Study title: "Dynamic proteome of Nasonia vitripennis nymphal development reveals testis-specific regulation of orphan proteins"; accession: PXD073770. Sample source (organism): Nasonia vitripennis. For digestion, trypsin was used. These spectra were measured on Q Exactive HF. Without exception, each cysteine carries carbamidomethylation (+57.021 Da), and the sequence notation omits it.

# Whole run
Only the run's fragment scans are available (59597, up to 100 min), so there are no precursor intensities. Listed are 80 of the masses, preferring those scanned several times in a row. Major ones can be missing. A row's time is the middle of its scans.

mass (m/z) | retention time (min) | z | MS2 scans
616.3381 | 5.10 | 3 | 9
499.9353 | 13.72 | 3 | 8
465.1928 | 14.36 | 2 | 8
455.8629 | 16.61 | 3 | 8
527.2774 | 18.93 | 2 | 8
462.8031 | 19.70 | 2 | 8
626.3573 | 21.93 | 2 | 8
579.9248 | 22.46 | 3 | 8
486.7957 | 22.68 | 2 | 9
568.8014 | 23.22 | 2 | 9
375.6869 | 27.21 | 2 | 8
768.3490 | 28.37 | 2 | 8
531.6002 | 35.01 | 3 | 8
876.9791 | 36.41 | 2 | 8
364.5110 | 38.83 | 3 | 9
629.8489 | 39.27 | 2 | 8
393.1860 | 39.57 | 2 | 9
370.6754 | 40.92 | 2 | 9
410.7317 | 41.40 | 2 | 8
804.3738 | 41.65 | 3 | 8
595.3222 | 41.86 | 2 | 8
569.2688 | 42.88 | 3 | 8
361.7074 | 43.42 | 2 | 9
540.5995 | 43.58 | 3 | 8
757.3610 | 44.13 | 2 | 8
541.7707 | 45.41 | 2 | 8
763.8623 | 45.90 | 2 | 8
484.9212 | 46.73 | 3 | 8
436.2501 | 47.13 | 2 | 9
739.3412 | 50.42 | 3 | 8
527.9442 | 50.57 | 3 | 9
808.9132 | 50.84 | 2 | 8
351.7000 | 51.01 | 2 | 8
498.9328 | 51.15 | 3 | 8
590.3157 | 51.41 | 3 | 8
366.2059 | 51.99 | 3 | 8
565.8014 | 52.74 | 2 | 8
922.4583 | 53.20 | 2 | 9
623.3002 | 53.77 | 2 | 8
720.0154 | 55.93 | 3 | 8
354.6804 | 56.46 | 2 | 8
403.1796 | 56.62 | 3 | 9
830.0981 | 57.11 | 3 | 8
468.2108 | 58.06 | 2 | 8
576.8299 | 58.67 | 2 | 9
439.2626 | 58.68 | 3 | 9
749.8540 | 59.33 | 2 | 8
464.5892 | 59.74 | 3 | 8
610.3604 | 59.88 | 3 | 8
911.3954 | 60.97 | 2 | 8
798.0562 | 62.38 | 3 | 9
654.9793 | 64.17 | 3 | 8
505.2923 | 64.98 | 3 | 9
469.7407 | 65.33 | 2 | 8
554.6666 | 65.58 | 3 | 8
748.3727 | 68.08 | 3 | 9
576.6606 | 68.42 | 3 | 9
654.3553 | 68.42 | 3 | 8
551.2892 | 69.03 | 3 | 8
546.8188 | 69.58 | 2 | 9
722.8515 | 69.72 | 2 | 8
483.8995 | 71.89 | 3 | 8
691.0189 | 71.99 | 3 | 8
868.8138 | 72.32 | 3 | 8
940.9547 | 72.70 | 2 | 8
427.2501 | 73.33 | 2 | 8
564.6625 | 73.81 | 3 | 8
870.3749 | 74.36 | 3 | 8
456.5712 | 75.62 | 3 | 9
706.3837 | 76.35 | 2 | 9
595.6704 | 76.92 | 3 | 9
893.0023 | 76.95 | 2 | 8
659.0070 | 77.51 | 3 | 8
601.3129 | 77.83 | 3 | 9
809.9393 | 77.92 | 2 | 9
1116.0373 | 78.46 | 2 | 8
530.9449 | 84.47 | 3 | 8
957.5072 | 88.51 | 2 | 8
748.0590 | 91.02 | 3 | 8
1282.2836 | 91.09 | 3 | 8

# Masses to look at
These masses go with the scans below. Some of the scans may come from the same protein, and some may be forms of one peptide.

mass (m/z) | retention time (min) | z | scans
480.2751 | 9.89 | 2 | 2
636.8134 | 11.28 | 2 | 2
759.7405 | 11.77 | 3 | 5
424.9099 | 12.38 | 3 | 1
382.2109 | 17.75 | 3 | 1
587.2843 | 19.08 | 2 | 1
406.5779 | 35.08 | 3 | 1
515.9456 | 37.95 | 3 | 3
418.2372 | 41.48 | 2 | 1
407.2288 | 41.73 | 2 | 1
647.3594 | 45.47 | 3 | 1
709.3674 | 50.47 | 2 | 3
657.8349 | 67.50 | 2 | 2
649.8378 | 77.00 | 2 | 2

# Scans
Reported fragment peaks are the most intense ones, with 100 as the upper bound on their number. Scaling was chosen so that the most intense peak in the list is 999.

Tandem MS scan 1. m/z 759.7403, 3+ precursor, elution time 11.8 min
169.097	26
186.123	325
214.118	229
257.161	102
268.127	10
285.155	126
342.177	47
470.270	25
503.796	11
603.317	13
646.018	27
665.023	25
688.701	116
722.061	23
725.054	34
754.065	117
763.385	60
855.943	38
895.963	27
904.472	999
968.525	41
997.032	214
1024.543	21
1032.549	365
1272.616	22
Assigned peaks: 1272.616 y12, 763.385 y14(2+) +PR, 855.943 y16(2+) +GK, 904.472 y17(2+) +P, 968.525 y18(2+) +K, 997.032 y19(2+) +G, 665.023 y19(3+), 1032.549 y20(2+) +A, 688.701 y20(3+), 214.118 b2 +NV, 285.155 b3 +A, 342.177 b4 +G, 470.270 b5 +K, 895.963 y17-17(2+), 268.127 b3-17, 186.123 a2, 257.161 a3, 754.065 prec-17(3+)
Interpretation: NVAGKPGKPRPSTAQTARPSQE
Confidence: 90%
Protein: Chitin-binding type-2 domain-containing protein (A0A7M7QKG8)

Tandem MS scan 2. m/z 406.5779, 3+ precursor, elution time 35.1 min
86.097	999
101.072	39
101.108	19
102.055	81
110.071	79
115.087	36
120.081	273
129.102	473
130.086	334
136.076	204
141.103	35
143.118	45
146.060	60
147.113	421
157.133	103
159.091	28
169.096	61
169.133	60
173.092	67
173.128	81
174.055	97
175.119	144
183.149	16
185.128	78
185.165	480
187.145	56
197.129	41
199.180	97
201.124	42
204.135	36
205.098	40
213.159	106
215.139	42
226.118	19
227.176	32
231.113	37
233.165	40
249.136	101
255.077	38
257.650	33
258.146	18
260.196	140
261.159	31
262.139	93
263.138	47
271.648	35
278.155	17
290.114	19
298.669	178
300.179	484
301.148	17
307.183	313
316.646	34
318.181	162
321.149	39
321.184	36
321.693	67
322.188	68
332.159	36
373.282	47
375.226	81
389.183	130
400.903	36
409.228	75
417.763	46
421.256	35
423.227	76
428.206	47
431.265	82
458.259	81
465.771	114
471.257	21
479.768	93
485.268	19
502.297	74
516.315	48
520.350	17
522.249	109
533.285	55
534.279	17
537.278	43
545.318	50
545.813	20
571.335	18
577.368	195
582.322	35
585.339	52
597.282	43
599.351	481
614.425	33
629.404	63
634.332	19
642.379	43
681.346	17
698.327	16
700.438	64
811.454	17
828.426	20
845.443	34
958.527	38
Assigned peaks: 147.113 y1 +K, 260.196 y2 +L, 373.282 y3 +L, 187.145 y3(2+), 520.350 y4 +F, 577.368 y5 +G, 545.318 y9(2+), 271.648 b4(2+), 321.184 b5(2+) +V, 845.443 b7 +GF, 423.227 b7(2+), 958.527 b8 +L, 479.768 b8(2+), 129.102 y1-18, 130.086 y1-17, 428.206 b3-17, 263.138 b4-17(2+), 681.346 b6-17, 828.426 b7-17, 471.257 b8-17(2+), 101.108 a1, 400.903 prec-17(3+), 318.181 internal GFL, 431.265 internal GFLL, 86.097 immonium L/I, 120.081 immonium F
Interpretation: KRCPVGFLLK
Confidence: 99%
Protein: Uncharacterized protein (A0A7M6URV6)

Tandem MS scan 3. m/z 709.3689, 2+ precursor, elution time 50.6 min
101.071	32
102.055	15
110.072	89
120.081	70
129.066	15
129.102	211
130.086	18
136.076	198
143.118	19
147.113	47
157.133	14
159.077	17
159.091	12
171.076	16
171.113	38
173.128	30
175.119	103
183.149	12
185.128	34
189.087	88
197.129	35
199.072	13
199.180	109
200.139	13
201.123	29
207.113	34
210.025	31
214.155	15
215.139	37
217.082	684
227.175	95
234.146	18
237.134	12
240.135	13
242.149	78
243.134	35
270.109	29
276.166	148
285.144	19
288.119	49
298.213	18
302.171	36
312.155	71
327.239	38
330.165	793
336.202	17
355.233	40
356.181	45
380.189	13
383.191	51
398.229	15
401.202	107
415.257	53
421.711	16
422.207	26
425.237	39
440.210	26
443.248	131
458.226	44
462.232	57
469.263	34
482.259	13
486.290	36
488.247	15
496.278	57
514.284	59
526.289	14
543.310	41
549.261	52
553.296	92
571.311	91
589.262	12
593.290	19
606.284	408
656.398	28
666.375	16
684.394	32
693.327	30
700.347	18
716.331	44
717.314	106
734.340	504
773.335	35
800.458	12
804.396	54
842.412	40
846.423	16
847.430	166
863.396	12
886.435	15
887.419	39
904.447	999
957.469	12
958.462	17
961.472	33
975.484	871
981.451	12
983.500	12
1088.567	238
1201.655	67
Assigned peaks: 175.119 y1 +R, 276.166 y2 +T, 462.232 y4 +GE, 549.261 y5 +S, 606.284 y6 +G, 734.340 y7 +Q, 847.430 y8 +I, 904.447 y9 +G, 975.484 y10 +A, 488.247 y10(2+), 1088.567 y11 +L, 1201.655 y12 +L, 217.082 b2 +SE, 330.165 b3 +L, 443.248 b4 +L, 514.284 b5 +A, 571.311 b6 +G, 684.394 b7 +I, 589.262 y6-17, 716.331 y7-18, 717.314 y7-17, 886.435 y9-18, 887.419 y9-17, 957.469 y10-18, 958.462 y10-17, 199.072 b2-18, 312.155 b3-18, 425.237 b4-18, 496.278 b5-18, 553.296 b6-18, 666.375 b7-18, 189.087 a2, 302.171 a3, 415.257 a4, 486.290 a5, 543.310 a6, 656.398 a7, 129.066 internal AG, 143.118 internal GI-28, 157.133 internal LA-28, 171.113 internal GI, 185.128 internal LA, 199.180 internal LL-28, 214.155 internal IQ-28, 215.139 internal EL-28, 227.175 internal LL, 242.149 internal IQ, 243.134 internal EL, 270.109 internal GET-18, 288.119 internal GET, 298.213 internal LLA, 355.233 internal LLAG, 101.071 immonium Q, 102.055 immonium E
Interpretation: SELLAGIQGSGETR
Confidence: 99%
Protein: Chitin-binding type-2 domain-containing protein (A0A7M7QKG8)

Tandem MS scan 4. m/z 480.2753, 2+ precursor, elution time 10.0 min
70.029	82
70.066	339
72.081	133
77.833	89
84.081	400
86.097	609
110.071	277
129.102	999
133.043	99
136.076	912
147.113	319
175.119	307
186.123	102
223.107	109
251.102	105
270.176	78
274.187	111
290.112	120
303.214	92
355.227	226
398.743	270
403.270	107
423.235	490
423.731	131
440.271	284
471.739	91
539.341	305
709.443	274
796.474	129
Assigned peaks: 147.113 y1 +K, 303.214 y2 +R, 440.271 y3 +H, 539.341 y4 +V, 270.176 y4(2+), 709.443 y6 +GL, 355.227 y6(2+), 796.474 y7 +S, 398.743 y7(2+), 251.102 b2 +YS, 129.102 y1-18, 290.112 b3-18, 223.107 a2, 72.081 immonium V, 84.081 immonium K-17, 86.097 immonium L/I, 110.071 immonium H, 136.076 immonium Y
Interpretation: YSGLVHRK
Confidence: 99%
Protein: Large ribosomal subunit protein eL28 (A0A7M7T695)

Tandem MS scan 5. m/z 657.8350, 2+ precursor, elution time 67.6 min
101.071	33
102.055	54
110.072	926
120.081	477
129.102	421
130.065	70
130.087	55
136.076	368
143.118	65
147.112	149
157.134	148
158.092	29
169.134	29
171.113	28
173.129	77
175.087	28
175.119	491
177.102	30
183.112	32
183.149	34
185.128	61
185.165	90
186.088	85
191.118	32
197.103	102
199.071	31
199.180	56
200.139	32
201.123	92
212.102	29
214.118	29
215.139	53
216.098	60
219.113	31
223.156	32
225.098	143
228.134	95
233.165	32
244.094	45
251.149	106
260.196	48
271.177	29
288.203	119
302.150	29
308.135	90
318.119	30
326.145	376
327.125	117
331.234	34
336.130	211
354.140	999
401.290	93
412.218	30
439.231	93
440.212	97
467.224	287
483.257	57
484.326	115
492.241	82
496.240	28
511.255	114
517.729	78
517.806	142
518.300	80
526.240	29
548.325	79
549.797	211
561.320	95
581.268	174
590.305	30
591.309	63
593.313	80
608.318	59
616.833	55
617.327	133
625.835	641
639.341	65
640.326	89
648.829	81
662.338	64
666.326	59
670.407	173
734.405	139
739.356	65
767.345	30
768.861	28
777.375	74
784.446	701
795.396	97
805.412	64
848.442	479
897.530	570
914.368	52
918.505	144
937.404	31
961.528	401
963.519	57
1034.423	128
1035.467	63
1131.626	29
Assigned peaks: 175.119 y1 +R, 288.203 y2 +I, 401.290 y3 +I, 548.325 y4 +M(ox), 734.405 y5 +W, 848.442 y6 +N, 961.528 y7 +L, 549.797 y8(2+) +H, 593.313 y9(2+) +S, 354.140 b3 +(ac)-SSH, 467.224 b4 +L, 581.268 b5 +N, 767.345 b6 +W, 158.092 y1-17, 271.177 y2-17, 484.326 y4-64, 670.407 y5-64, 784.446 y6-64, 897.530 y7-64, 199.071 b2-18, 336.130 b3-18, 102.055 a1, 326.145 a3, 439.231 a4, 739.356 a6, 625.835 prec-64(2+), 648.829 prec-18(2+), 110.072 immonium H
Interpretation: (ac)-SSHLNWM(ox)IIR
Confidence: 99%
Protein: Large ribosomal subunit protein eL28 (A0A7M7T695)
Probably mixed in: AIPGSTVFYPCDAVSTER (3+, m/z 657.32): 185.128 b2, 492.241 y4, 591.309 y5, 777.375 y7, 937.404 y8

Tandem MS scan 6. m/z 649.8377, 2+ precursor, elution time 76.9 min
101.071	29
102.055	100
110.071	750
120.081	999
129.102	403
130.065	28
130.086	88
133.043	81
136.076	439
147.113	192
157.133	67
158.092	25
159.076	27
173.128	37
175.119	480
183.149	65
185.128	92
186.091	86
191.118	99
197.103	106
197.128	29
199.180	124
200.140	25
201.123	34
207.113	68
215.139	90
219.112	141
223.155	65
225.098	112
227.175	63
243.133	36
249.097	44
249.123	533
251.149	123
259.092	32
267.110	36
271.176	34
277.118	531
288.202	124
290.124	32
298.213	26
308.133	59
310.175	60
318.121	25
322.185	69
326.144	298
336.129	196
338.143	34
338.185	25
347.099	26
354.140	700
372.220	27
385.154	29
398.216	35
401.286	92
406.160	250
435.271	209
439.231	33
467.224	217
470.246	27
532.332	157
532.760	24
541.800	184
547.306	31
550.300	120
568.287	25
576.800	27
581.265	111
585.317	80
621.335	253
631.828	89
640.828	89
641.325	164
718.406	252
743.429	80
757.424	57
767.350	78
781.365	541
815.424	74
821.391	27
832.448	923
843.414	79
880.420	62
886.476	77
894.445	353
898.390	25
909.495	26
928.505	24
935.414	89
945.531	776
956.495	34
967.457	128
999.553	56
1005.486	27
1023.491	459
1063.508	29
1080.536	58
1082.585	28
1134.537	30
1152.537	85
Against scan 5, the neutral mass is about 15.99 Da lighter. Recurring here: scan 5's b3, b4, b5, b6, y1, y2 and y3. Shifted by that mass, divided by the ion's charge: scan 5's y4 to 532.332, y5 to 718.406, y6 to 832.448, y7 to 945.531, y8(2+) to 541.800.
Assigned peaks: 175.119 y1 +R, 288.202 y2 +I, 401.286 y3 +I, 532.332 y4 +M, 718.406 y5 +W, 832.448 y6 +N, 945.531 y7 +L, 1082.585 y8 +H, 541.800 y8(2+), 585.317 y9(2+) +S, 354.140 b3 +(ac)-SSH, 467.224 b4 +L, 581.265 b5 +N, 767.350 b6 +W, 898.390 b7 +M, 158.092 y1-17, 271.176 y2-17, 815.424 y6-17, 928.505 y7-17, 576.800 y9-17(2+), 336.129 b3-18, 102.055 a1, 326.144 a3, 439.231 a4, 640.828 prec-18(2+), 641.325 prec-17(2+), 197.103 internal SH-28, 199.180 internal II-28, 223.155 internal HL-28, 225.098 internal SH, 227.175 internal II, 251.149 internal HL, 110.071 immonium H
Interpretation: (ac)-SSHLNWMIIR
Confidence: 99%
Protein: Large ribosomal subunit protein eL28 (A0A7M7T695)

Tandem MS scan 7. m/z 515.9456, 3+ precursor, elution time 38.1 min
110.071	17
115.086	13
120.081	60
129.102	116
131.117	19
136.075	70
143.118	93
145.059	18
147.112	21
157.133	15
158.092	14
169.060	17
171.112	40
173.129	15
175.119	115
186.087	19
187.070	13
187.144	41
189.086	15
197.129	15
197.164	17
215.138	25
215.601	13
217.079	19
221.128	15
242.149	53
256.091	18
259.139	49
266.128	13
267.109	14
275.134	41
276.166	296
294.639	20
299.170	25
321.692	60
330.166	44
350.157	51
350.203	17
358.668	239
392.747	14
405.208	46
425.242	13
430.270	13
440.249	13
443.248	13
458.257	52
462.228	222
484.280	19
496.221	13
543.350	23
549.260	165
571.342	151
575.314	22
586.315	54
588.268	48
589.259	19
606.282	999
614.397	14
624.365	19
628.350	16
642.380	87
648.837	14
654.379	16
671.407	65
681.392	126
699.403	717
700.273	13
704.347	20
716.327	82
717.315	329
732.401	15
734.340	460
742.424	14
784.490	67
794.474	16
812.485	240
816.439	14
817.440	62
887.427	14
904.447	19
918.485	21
Relative to scan 3, this peptide measures about 128.09 Da heavier. Recurring here: scan 3's y1, y2, y4, y5, y6, y7 and y9. Shifted by that mass: scan 3's b3 to 458.257 (b4 here), b4 to 571.342 (b5 here), b5 to 642.380 (b6 here), b6 to 699.403 (b7 here), b7 to 812.485 (b8 here).
Assigned peaks: 175.119 y1 +R, 276.166 y2 +T, 405.208 y3 +E, 462.228 y4 +G, 549.260 y5 +S, 275.134 y5(2+), 606.282 y6 +G, 734.340 y7 +Q, 904.447 y9 +GI, 458.257 b4, 571.342 b5 +L, 642.380 b6 +A, 321.692 b6(2+), 699.403 b7 +G, 350.203 b7(2+), 812.485 b8 +I, 158.092 y1-17, 259.139 y2-17, 266.128 y5-18(2+), 588.268 y6-18, 589.259 y6-17, 294.639 y6-18(2+), 716.327 y7-18, 717.315 y7-17, 358.668 y7-18(2+), 887.427 y9-17, 440.249 b4-18, 624.365 b6-18, 681.392 b7-18, 794.474 b8-18, 543.350 a5, 671.407 a7, 784.490 a8, 143.118 internal GI-28, 145.059 internal GS, 169.060 internal GE-18, 171.112 internal GI, 186.087 internal QG, 187.070 internal GE, 189.086 internal SE-28, 217.079 internal SE, 242.149 internal IQ, 299.170 internal GIQ, 330.166 internal SEL, 443.248 internal SELL
Interpretation: KSELLAGIQGSGETR
Confidence: 99%
Protein: Chitin-binding type-2 domain-containing protein (A0A7M7QKG8)

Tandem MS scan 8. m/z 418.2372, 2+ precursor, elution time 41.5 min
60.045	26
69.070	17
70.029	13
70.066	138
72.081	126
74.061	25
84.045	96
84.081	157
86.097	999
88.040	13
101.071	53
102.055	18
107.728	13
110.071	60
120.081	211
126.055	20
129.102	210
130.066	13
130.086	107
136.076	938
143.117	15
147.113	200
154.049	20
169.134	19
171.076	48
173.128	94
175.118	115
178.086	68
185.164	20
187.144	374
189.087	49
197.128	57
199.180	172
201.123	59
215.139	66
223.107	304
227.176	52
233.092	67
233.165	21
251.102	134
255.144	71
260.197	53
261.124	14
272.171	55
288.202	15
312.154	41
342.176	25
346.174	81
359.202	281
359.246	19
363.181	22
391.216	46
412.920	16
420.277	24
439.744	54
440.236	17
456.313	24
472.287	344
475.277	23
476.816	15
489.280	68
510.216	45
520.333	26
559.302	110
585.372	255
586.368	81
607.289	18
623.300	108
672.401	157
Assigned peaks: 175.118 y1 +R, 272.171 y2 +P, 359.202 y3 +S, 472.287 y4 +I, 585.372 y5 +L, 672.401 y6 +S, 251.102 b2 +YS, 255.144 y2-17, 342.176 y3-17, 233.092 b2-18, 346.174 b3-18, 223.107 a2, 173.128 internal SL-28, 199.180 internal LI-28, 201.123 internal SL, 227.176 internal LI, 60.045 immonium S, 70.066 immonium P, 86.097 immonium L/I, 136.076 immonium Y
Interpretation: YSLISPR
Confidence: 99%
Protein: Uncharacterized protein (A0A7M6URV6)

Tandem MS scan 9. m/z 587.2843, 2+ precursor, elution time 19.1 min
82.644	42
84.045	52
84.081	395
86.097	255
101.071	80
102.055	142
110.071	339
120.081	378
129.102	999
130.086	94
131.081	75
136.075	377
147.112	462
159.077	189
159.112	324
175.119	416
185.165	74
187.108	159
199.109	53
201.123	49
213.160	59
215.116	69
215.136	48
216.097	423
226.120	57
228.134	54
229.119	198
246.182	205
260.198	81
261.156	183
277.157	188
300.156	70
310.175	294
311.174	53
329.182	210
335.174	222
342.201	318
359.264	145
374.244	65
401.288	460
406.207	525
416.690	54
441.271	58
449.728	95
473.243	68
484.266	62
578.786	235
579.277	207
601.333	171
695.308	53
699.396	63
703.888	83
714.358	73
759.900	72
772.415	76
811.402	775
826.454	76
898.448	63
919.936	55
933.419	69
Assigned peaks: 175.119 y1 +R, 484.266 y4 +HAT, 714.358 y6 +TE, 811.402 y7 +P, 406.207 y7(2+), 159.077 b2 +SA, 216.097 b3 +G, 131.081 a2, 84.045 immonium E-18, 102.055 immonium E, 110.071 immonium H, 120.081 immonium F
Interpretation: SAGFPTEHATR
Confidence: 98%
Protein: SAM domain-containing protein (A0A7M7ILP6)

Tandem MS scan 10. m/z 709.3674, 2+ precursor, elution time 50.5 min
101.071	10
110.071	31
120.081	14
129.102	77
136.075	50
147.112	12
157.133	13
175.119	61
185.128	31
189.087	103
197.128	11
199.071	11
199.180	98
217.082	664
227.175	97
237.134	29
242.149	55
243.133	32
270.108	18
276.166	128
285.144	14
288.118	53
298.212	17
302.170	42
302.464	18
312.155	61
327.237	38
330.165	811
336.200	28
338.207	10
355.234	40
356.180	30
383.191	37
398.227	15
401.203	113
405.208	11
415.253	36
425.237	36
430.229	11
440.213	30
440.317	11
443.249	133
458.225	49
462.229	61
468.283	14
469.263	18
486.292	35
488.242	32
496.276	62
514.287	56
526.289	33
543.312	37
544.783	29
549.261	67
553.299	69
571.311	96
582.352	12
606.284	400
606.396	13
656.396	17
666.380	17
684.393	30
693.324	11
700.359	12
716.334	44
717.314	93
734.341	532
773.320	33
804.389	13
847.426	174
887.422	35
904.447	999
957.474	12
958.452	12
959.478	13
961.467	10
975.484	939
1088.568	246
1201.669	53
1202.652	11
Same precursor as scan 3 and at about the same time. Recurring here: that scan's y5, y6, y7, y8, y9, y10, y10(2+) and y11.
Assigned peaks: 175.119 y1 +R, 276.166 y2 +T, 405.208 y3 +E, 462.229 y4 +G, 549.261 y5 +S, 606.284 y6 +G, 734.341 y7 +Q, 847.426 y8 +I, 904.447 y9 +G, 975.484 y10 +A, 488.242 y10(2+), 1088.568 y11 +L, 544.783 y11(2+), 217.082 b2 +SE, 330.165 b3 +L, 443.249 b4 +L, 514.287 b5 +A, 571.311 b6 +G, 684.393 b7 +I, 716.334 y7-18, 717.314 y7-17, 887.422 y9-17, 957.474 y10-18, 958.452 y10-17, 199.071 b2-18, 312.155 b3-18, 425.237 b4-18, 496.276 b5-18, 553.299 b6-18, 666.380 b7-18, 189.087 a2, 302.170 a3, 415.253 a4, 486.292 a5, 543.312 a6, 656.396 a7, 700.359 prec-18(2+), 157.133 internal LA-28, 185.128 internal LA, 199.180 internal LL-28, 227.175 internal LL, 242.149 internal IQ, 243.133 internal EL, 270.108 internal GET-18, 288.118 internal GET, 298.212 internal LLA, 355.234 internal LLAG, 101.071 immonium Q
Interpretation: SELLAGIQGSGETR
Confidence: 99%
Protein: Chitin-binding type-2 domain-containing protein (A0A7M7QKG8)

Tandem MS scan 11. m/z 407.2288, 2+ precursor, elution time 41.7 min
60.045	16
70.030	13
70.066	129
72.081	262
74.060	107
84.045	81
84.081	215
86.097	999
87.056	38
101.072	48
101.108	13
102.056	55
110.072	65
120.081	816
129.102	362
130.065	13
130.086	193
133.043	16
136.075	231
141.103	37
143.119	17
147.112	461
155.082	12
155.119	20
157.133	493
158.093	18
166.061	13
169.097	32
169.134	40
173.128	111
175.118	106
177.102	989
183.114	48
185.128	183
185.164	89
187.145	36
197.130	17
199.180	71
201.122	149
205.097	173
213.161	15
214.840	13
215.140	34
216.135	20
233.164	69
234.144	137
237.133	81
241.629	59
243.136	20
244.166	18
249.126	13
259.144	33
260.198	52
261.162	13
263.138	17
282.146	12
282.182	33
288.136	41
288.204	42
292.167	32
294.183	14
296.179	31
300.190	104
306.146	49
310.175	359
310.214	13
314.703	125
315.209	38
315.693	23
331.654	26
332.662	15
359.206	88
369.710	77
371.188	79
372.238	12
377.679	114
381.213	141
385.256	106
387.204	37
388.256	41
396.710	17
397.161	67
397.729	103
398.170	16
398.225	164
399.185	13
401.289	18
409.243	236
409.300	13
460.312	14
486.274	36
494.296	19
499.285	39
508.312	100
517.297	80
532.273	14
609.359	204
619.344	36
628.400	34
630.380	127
Assigned peaks: 147.112 y1 +K, 310.175 y2 +Y, 409.243 y3 +V, 508.312 y4 +V, 609.359 y5 +T, 205.097 b2 +GF, 306.146 b3 +T, 129.102 y1-18, 130.086 y1-17, 292.167 y2-18, 296.179 y5-18(2+), 369.710 y6-18(2+), 288.136 b3-18, 387.204 b4-18, 486.274 b5-18, 177.102 a2, 398.225 prec-18(2+), 173.128 internal TV-28, 183.114 internal TV-18, 201.122 internal TV, 263.138 internal VY, 282.182 internal TVV-18, 300.190 internal TVV, 72.081 immonium V, 74.060 immonium T, 84.081 immonium K-17, 101.108 immonium K, 120.081 immonium F, 136.075 immonium Y
Interpretation: GFTVVYK
Confidence: 99%
Protein: Large ribosomal subunit protein eL28 (A0A7M7T695)

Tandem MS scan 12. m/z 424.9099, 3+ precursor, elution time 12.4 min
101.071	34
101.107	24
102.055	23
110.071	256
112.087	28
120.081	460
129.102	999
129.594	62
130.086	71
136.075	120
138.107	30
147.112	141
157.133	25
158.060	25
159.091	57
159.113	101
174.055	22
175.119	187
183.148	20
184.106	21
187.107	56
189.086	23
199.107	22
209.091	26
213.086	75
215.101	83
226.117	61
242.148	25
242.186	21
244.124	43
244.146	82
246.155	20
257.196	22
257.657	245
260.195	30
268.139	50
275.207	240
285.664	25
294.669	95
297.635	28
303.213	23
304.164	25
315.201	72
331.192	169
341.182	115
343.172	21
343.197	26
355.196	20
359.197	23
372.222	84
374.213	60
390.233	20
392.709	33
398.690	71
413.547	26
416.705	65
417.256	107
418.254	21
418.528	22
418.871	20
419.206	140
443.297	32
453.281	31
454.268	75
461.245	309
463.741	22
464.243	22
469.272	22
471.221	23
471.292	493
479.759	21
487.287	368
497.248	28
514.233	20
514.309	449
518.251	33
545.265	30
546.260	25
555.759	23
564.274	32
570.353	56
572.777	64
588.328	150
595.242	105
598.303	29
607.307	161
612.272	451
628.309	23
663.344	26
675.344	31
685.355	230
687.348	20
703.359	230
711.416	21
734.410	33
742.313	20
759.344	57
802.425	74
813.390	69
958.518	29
Assigned peaks: 147.112 y1 +K, 275.207 y2 +K, 138.107 y2(2+), 390.233 y3 +D, 487.287 y4 +P, 244.146 y4(2+), 588.328 y5 +T, 294.669 y5(2+), 703.359 y6 +D, 802.425 y7 +V, 958.518 y9 +GV, 479.759 y9(2+), 315.201 b3 +KSV, 372.222 b4 +G, 471.292 b5 +V, 570.353 b6 +V, 343.197 b7(2+) +D, 129.102 y1-18, 130.086 y1-17, 257.196 y2-18, 129.594 y2-17(2+), 187.107 y3-17(2+), 469.272 y4-18, 285.664 y5-18(2+), 685.355 y6-18, 392.709 y7-18(2+), 199.107 b2-17, 355.196 b4-17, 453.281 b5-18, 454.268 b5-17, 101.107 a1, 443.297 a5, 341.182 internal PDK
Interpretation: KSVGVVDTPDKK
Confidence: 99%
Protein: Large ribosomal subunit protein eL28 (A0A7M7T695)
Probably mixed in: QRPDDFPNKR (3+, m/z 424.89): 175.119 y1, 303.213 y2, 417.256 y3, 497.248 b4, 514.309 y4, 612.272 b5, 759.344 b6

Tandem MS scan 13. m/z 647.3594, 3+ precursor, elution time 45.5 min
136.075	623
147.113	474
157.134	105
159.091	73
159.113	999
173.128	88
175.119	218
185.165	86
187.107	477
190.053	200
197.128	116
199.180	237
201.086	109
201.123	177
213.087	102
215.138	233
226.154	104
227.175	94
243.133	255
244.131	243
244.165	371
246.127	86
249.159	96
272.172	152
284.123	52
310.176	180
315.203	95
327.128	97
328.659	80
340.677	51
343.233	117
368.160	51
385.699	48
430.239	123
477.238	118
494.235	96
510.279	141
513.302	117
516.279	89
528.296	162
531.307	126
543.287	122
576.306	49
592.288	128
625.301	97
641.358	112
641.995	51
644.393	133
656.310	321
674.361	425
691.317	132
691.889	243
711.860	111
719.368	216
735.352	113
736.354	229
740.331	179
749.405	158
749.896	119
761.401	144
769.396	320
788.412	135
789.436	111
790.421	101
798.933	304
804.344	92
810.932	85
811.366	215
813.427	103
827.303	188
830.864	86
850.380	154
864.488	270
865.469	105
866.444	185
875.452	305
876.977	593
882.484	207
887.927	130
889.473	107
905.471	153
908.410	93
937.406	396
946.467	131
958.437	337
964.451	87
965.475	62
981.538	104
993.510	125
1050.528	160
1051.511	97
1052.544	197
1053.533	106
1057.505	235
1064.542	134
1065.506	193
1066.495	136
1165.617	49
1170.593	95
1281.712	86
Assigned peaks: 147.113 y1 +K, 310.176 y2 +Y, 1281.712 y11, 641.358 y11(2+), 691.889 y12(2+) +T, 749.405 y13(2+) +D, 798.933 y14(2+) +V, 876.977 y16(2+) +GV, 187.107 b2 +SV, 244.131 b3 +G, 790.421 y14-17(2+), 1165.617 b12-18, 159.113 a2, 136.075 immonium Y
Interpretation: SVGVVDTPDKKGFTVVYK at M+1
Confidence: 85%
Lower-ranked matches: something unlisted (confidence 15%)
Protein: Large ribosomal subunit protein eL28 (A0A7M7T695)

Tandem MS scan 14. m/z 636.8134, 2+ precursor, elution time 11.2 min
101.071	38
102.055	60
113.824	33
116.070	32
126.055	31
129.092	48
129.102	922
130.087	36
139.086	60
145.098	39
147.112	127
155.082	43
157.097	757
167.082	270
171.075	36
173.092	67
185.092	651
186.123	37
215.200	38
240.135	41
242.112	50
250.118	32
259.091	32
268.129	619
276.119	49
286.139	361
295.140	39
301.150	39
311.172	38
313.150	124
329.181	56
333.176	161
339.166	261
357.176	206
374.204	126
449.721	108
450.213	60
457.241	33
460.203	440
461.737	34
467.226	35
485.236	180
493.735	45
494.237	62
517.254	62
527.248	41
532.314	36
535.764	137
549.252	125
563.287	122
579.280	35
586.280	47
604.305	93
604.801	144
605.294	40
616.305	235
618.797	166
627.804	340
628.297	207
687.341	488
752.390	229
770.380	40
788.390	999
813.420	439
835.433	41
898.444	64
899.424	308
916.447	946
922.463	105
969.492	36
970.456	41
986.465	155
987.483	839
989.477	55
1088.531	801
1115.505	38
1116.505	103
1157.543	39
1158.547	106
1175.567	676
Assigned peaks: 276.119 y2 +QE, 460.203 y4 +PS, 616.305 y5 +R, 687.341 y6 +A, 788.390 y7 +T, 916.447 y8 +Q, 987.483 y9 +A, 1088.531 y10 +T, 1175.567 y11 +S, 185.092 b2 +PS, 286.139 b3 +T, 357.176 b4 +A, 485.236 b5 +Q, 586.280 b6 +T, 813.420 b8 +AR, 563.287 b11(2+) +PSQ, 259.091 y2-17, 770.380 y7-18, 898.444 y8-18, 899.424 y8-17, 449.721 y8-18(2+), 450.213 y8-17(2+), 970.456 y9-17, 535.764 y10-18(2+), 1157.543 y11-18, 1158.547 y11-17, 579.280 y11-18(2+), 167.082 b2-18, 268.129 b3-18, 339.166 b4-18, 467.226 b5-18, 157.097 a2, 329.181 a4, 457.241 a5, 627.804 prec-18(2+), 628.297 prec-17(2+), 145.098 internal TA-28, 155.082 internal TA-18, 173.092 internal TA, 295.140 internal PSQ-18, 301.150 internal TAQ, 313.150 internal PSQ, 101.071 immonium Q, 102.055 immonium E
Interpretation: PSTAQTARPSQE
Confidence: 99%
Protein: Chitin-binding type-2 domain-containing protein (A0A7M7QKG8)

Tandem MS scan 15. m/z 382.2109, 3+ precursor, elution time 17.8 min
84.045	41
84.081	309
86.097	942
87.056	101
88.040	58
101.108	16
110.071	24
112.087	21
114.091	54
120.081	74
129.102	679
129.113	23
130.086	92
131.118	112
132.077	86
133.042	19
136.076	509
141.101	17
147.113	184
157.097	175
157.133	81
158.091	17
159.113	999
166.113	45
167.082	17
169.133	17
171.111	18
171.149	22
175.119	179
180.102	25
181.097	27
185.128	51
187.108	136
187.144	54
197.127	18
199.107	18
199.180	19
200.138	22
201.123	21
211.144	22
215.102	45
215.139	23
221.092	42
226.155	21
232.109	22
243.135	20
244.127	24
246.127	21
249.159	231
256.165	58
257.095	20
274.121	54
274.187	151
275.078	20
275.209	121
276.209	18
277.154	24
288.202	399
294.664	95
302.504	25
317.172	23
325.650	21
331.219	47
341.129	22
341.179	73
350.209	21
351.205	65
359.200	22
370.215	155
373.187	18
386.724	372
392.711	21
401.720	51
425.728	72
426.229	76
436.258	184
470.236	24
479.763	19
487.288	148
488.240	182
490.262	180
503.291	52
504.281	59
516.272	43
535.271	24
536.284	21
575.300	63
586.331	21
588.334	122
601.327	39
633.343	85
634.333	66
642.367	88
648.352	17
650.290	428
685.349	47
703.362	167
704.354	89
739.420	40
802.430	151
Against scan 12, this peptide measures about 128.10 Da lighter. Recurring here: scan 12's y1, y2, y4, y5, y6, y7 and y9(2+). Shifted by that mass: that scan's b3 to 187.108 (b2 here), b4 to 244.127 (b3 here).
Assigned peaks: 147.113 y1 +K, 275.209 y2 +K, 487.288 y4 +PD, 588.334 y5 +T, 703.362 y6 +D, 802.430 y7 +V, 401.720 y7(2+), 479.763 y9(2+) +GV, 187.108 b2 +SV, 244.127 b3 +G, 129.102 y1-18, 130.086 y1-17, 685.349 y6-18, 392.711 y7-18(2+), 159.113 a2, 256.165 internal VGV, 341.179 internal PDK, 84.081 immonium K-17, 88.040 immonium D, 101.108 immonium K
Interpretation: SVGVVDTPDKK
Confidence: 99%
Protein: Large ribosomal subunit protein eL28 (A0A7M7T695)

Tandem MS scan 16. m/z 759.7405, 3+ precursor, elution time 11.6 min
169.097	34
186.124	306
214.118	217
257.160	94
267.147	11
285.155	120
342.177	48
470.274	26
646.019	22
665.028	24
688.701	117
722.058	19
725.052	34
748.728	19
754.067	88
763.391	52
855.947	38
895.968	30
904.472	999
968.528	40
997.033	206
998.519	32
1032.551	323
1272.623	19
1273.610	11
Same precursor as scan 1 and at about the same time. Recurring here: scan 1's y14(2+), y16(2+), y17(2+), y18(2+), y19(2+), y19(3+), y20(2+) and y20(3+).
Assigned peaks: 1272.623 y12, 763.391 y14(2+) +PR, 855.947 y16(2+) +GK, 904.472 y17(2+) +P, 968.528 y18(2+) +K, 997.033 y19(2+) +G, 665.028 y19(3+), 1032.551 y20(2+) +A, 688.701 y20(3+), 214.118 b2 +NV, 285.155 b3 +A, 342.177 b4 +G, 470.274 b5 +K, 895.968 y17-17(2+), 267.147 b3-18, 186.124 a2, 257.160 a3, 754.067 prec-17(3+)
Interpretation: NVAGKPGKPRPSTAQTARPSQE
Confidence: 90%
Protein: Chitin-binding type-2 domain-containing protein (A0A7M7QKG8)

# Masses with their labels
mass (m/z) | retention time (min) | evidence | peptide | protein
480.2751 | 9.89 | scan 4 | YSGLVHRK | Large ribosomal subunit protein eL28 (A0A7M7T695)
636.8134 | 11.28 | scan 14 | PSTAQTARPSQE | Chitin-binding type-2 domain-containing protein (A0A7M7QKG8)
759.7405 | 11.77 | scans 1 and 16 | NVAGKPGKPRPSTAQTARPSQE | Chitin-binding type-2 domain-containing protein (A0A7M7QKG8)
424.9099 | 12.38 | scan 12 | KSVGVVDTPDKK | Large ribosomal subunit protein eL28 (A0A7M7T695)
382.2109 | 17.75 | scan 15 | SVGVVDTPDKK | Large ribosomal subunit protein eL28 (A0A7M7T695)
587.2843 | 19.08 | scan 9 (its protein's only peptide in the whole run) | SAGFPTEHATR | SAM domain-containing protein (A0A7M7ILP6) (rests on one peptide)
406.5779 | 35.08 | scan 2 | KRCPVGFLLK | Uncharacterized protein (A0A7M6URV6)
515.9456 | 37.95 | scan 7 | KSELLAGIQGSGETR | Chitin-binding type-2 domain-containing protein (A0A7M7QKG8)
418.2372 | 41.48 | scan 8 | YSLISPR | Uncharacterized protein (A0A7M6URV6)
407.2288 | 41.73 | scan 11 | GFTVVYK | Large ribosomal subunit protein eL28 (A0A7M7T695)
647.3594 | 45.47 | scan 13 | SVGVVDTPDKKGFTVVYK at M+1 | Large ribosomal subunit protein eL28 (A0A7M7T695)
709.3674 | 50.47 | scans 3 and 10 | SELLAGIQGSGETR | Chitin-binding type-2 domain-containing protein (A0A7M7QKG8)
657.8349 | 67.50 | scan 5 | (ac)-SSHLNWM(ox)IIR | Large ribosomal subunit protein eL28 (A0A7M7T695)
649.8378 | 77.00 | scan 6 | (ac)-SSHLNWMIIR | Large ribosomal subunit protein eL28 (A0A7M7T695)

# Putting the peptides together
- Scans 1, 3, 7, 10, 14 and 16: 4 peptides of Chitin-binding type-2 domain-containing protein (A0A7M7QKG8). These scans cover residues 242-278 of its 278 residues.
- Scans 2 and 8: 2 peptides of Uncharacterized protein (A0A7M6URV6). These scans cover residues 233-242 and 251-257 of its 293 residues.
- Scans 4, 5, 6, 11, 12, 13 and 15: 6 peptides of Large ribosomal subunit protein eL28 (A0A7M7T695). These scans cover residues 2-11 and 42-67 of its 138 residues.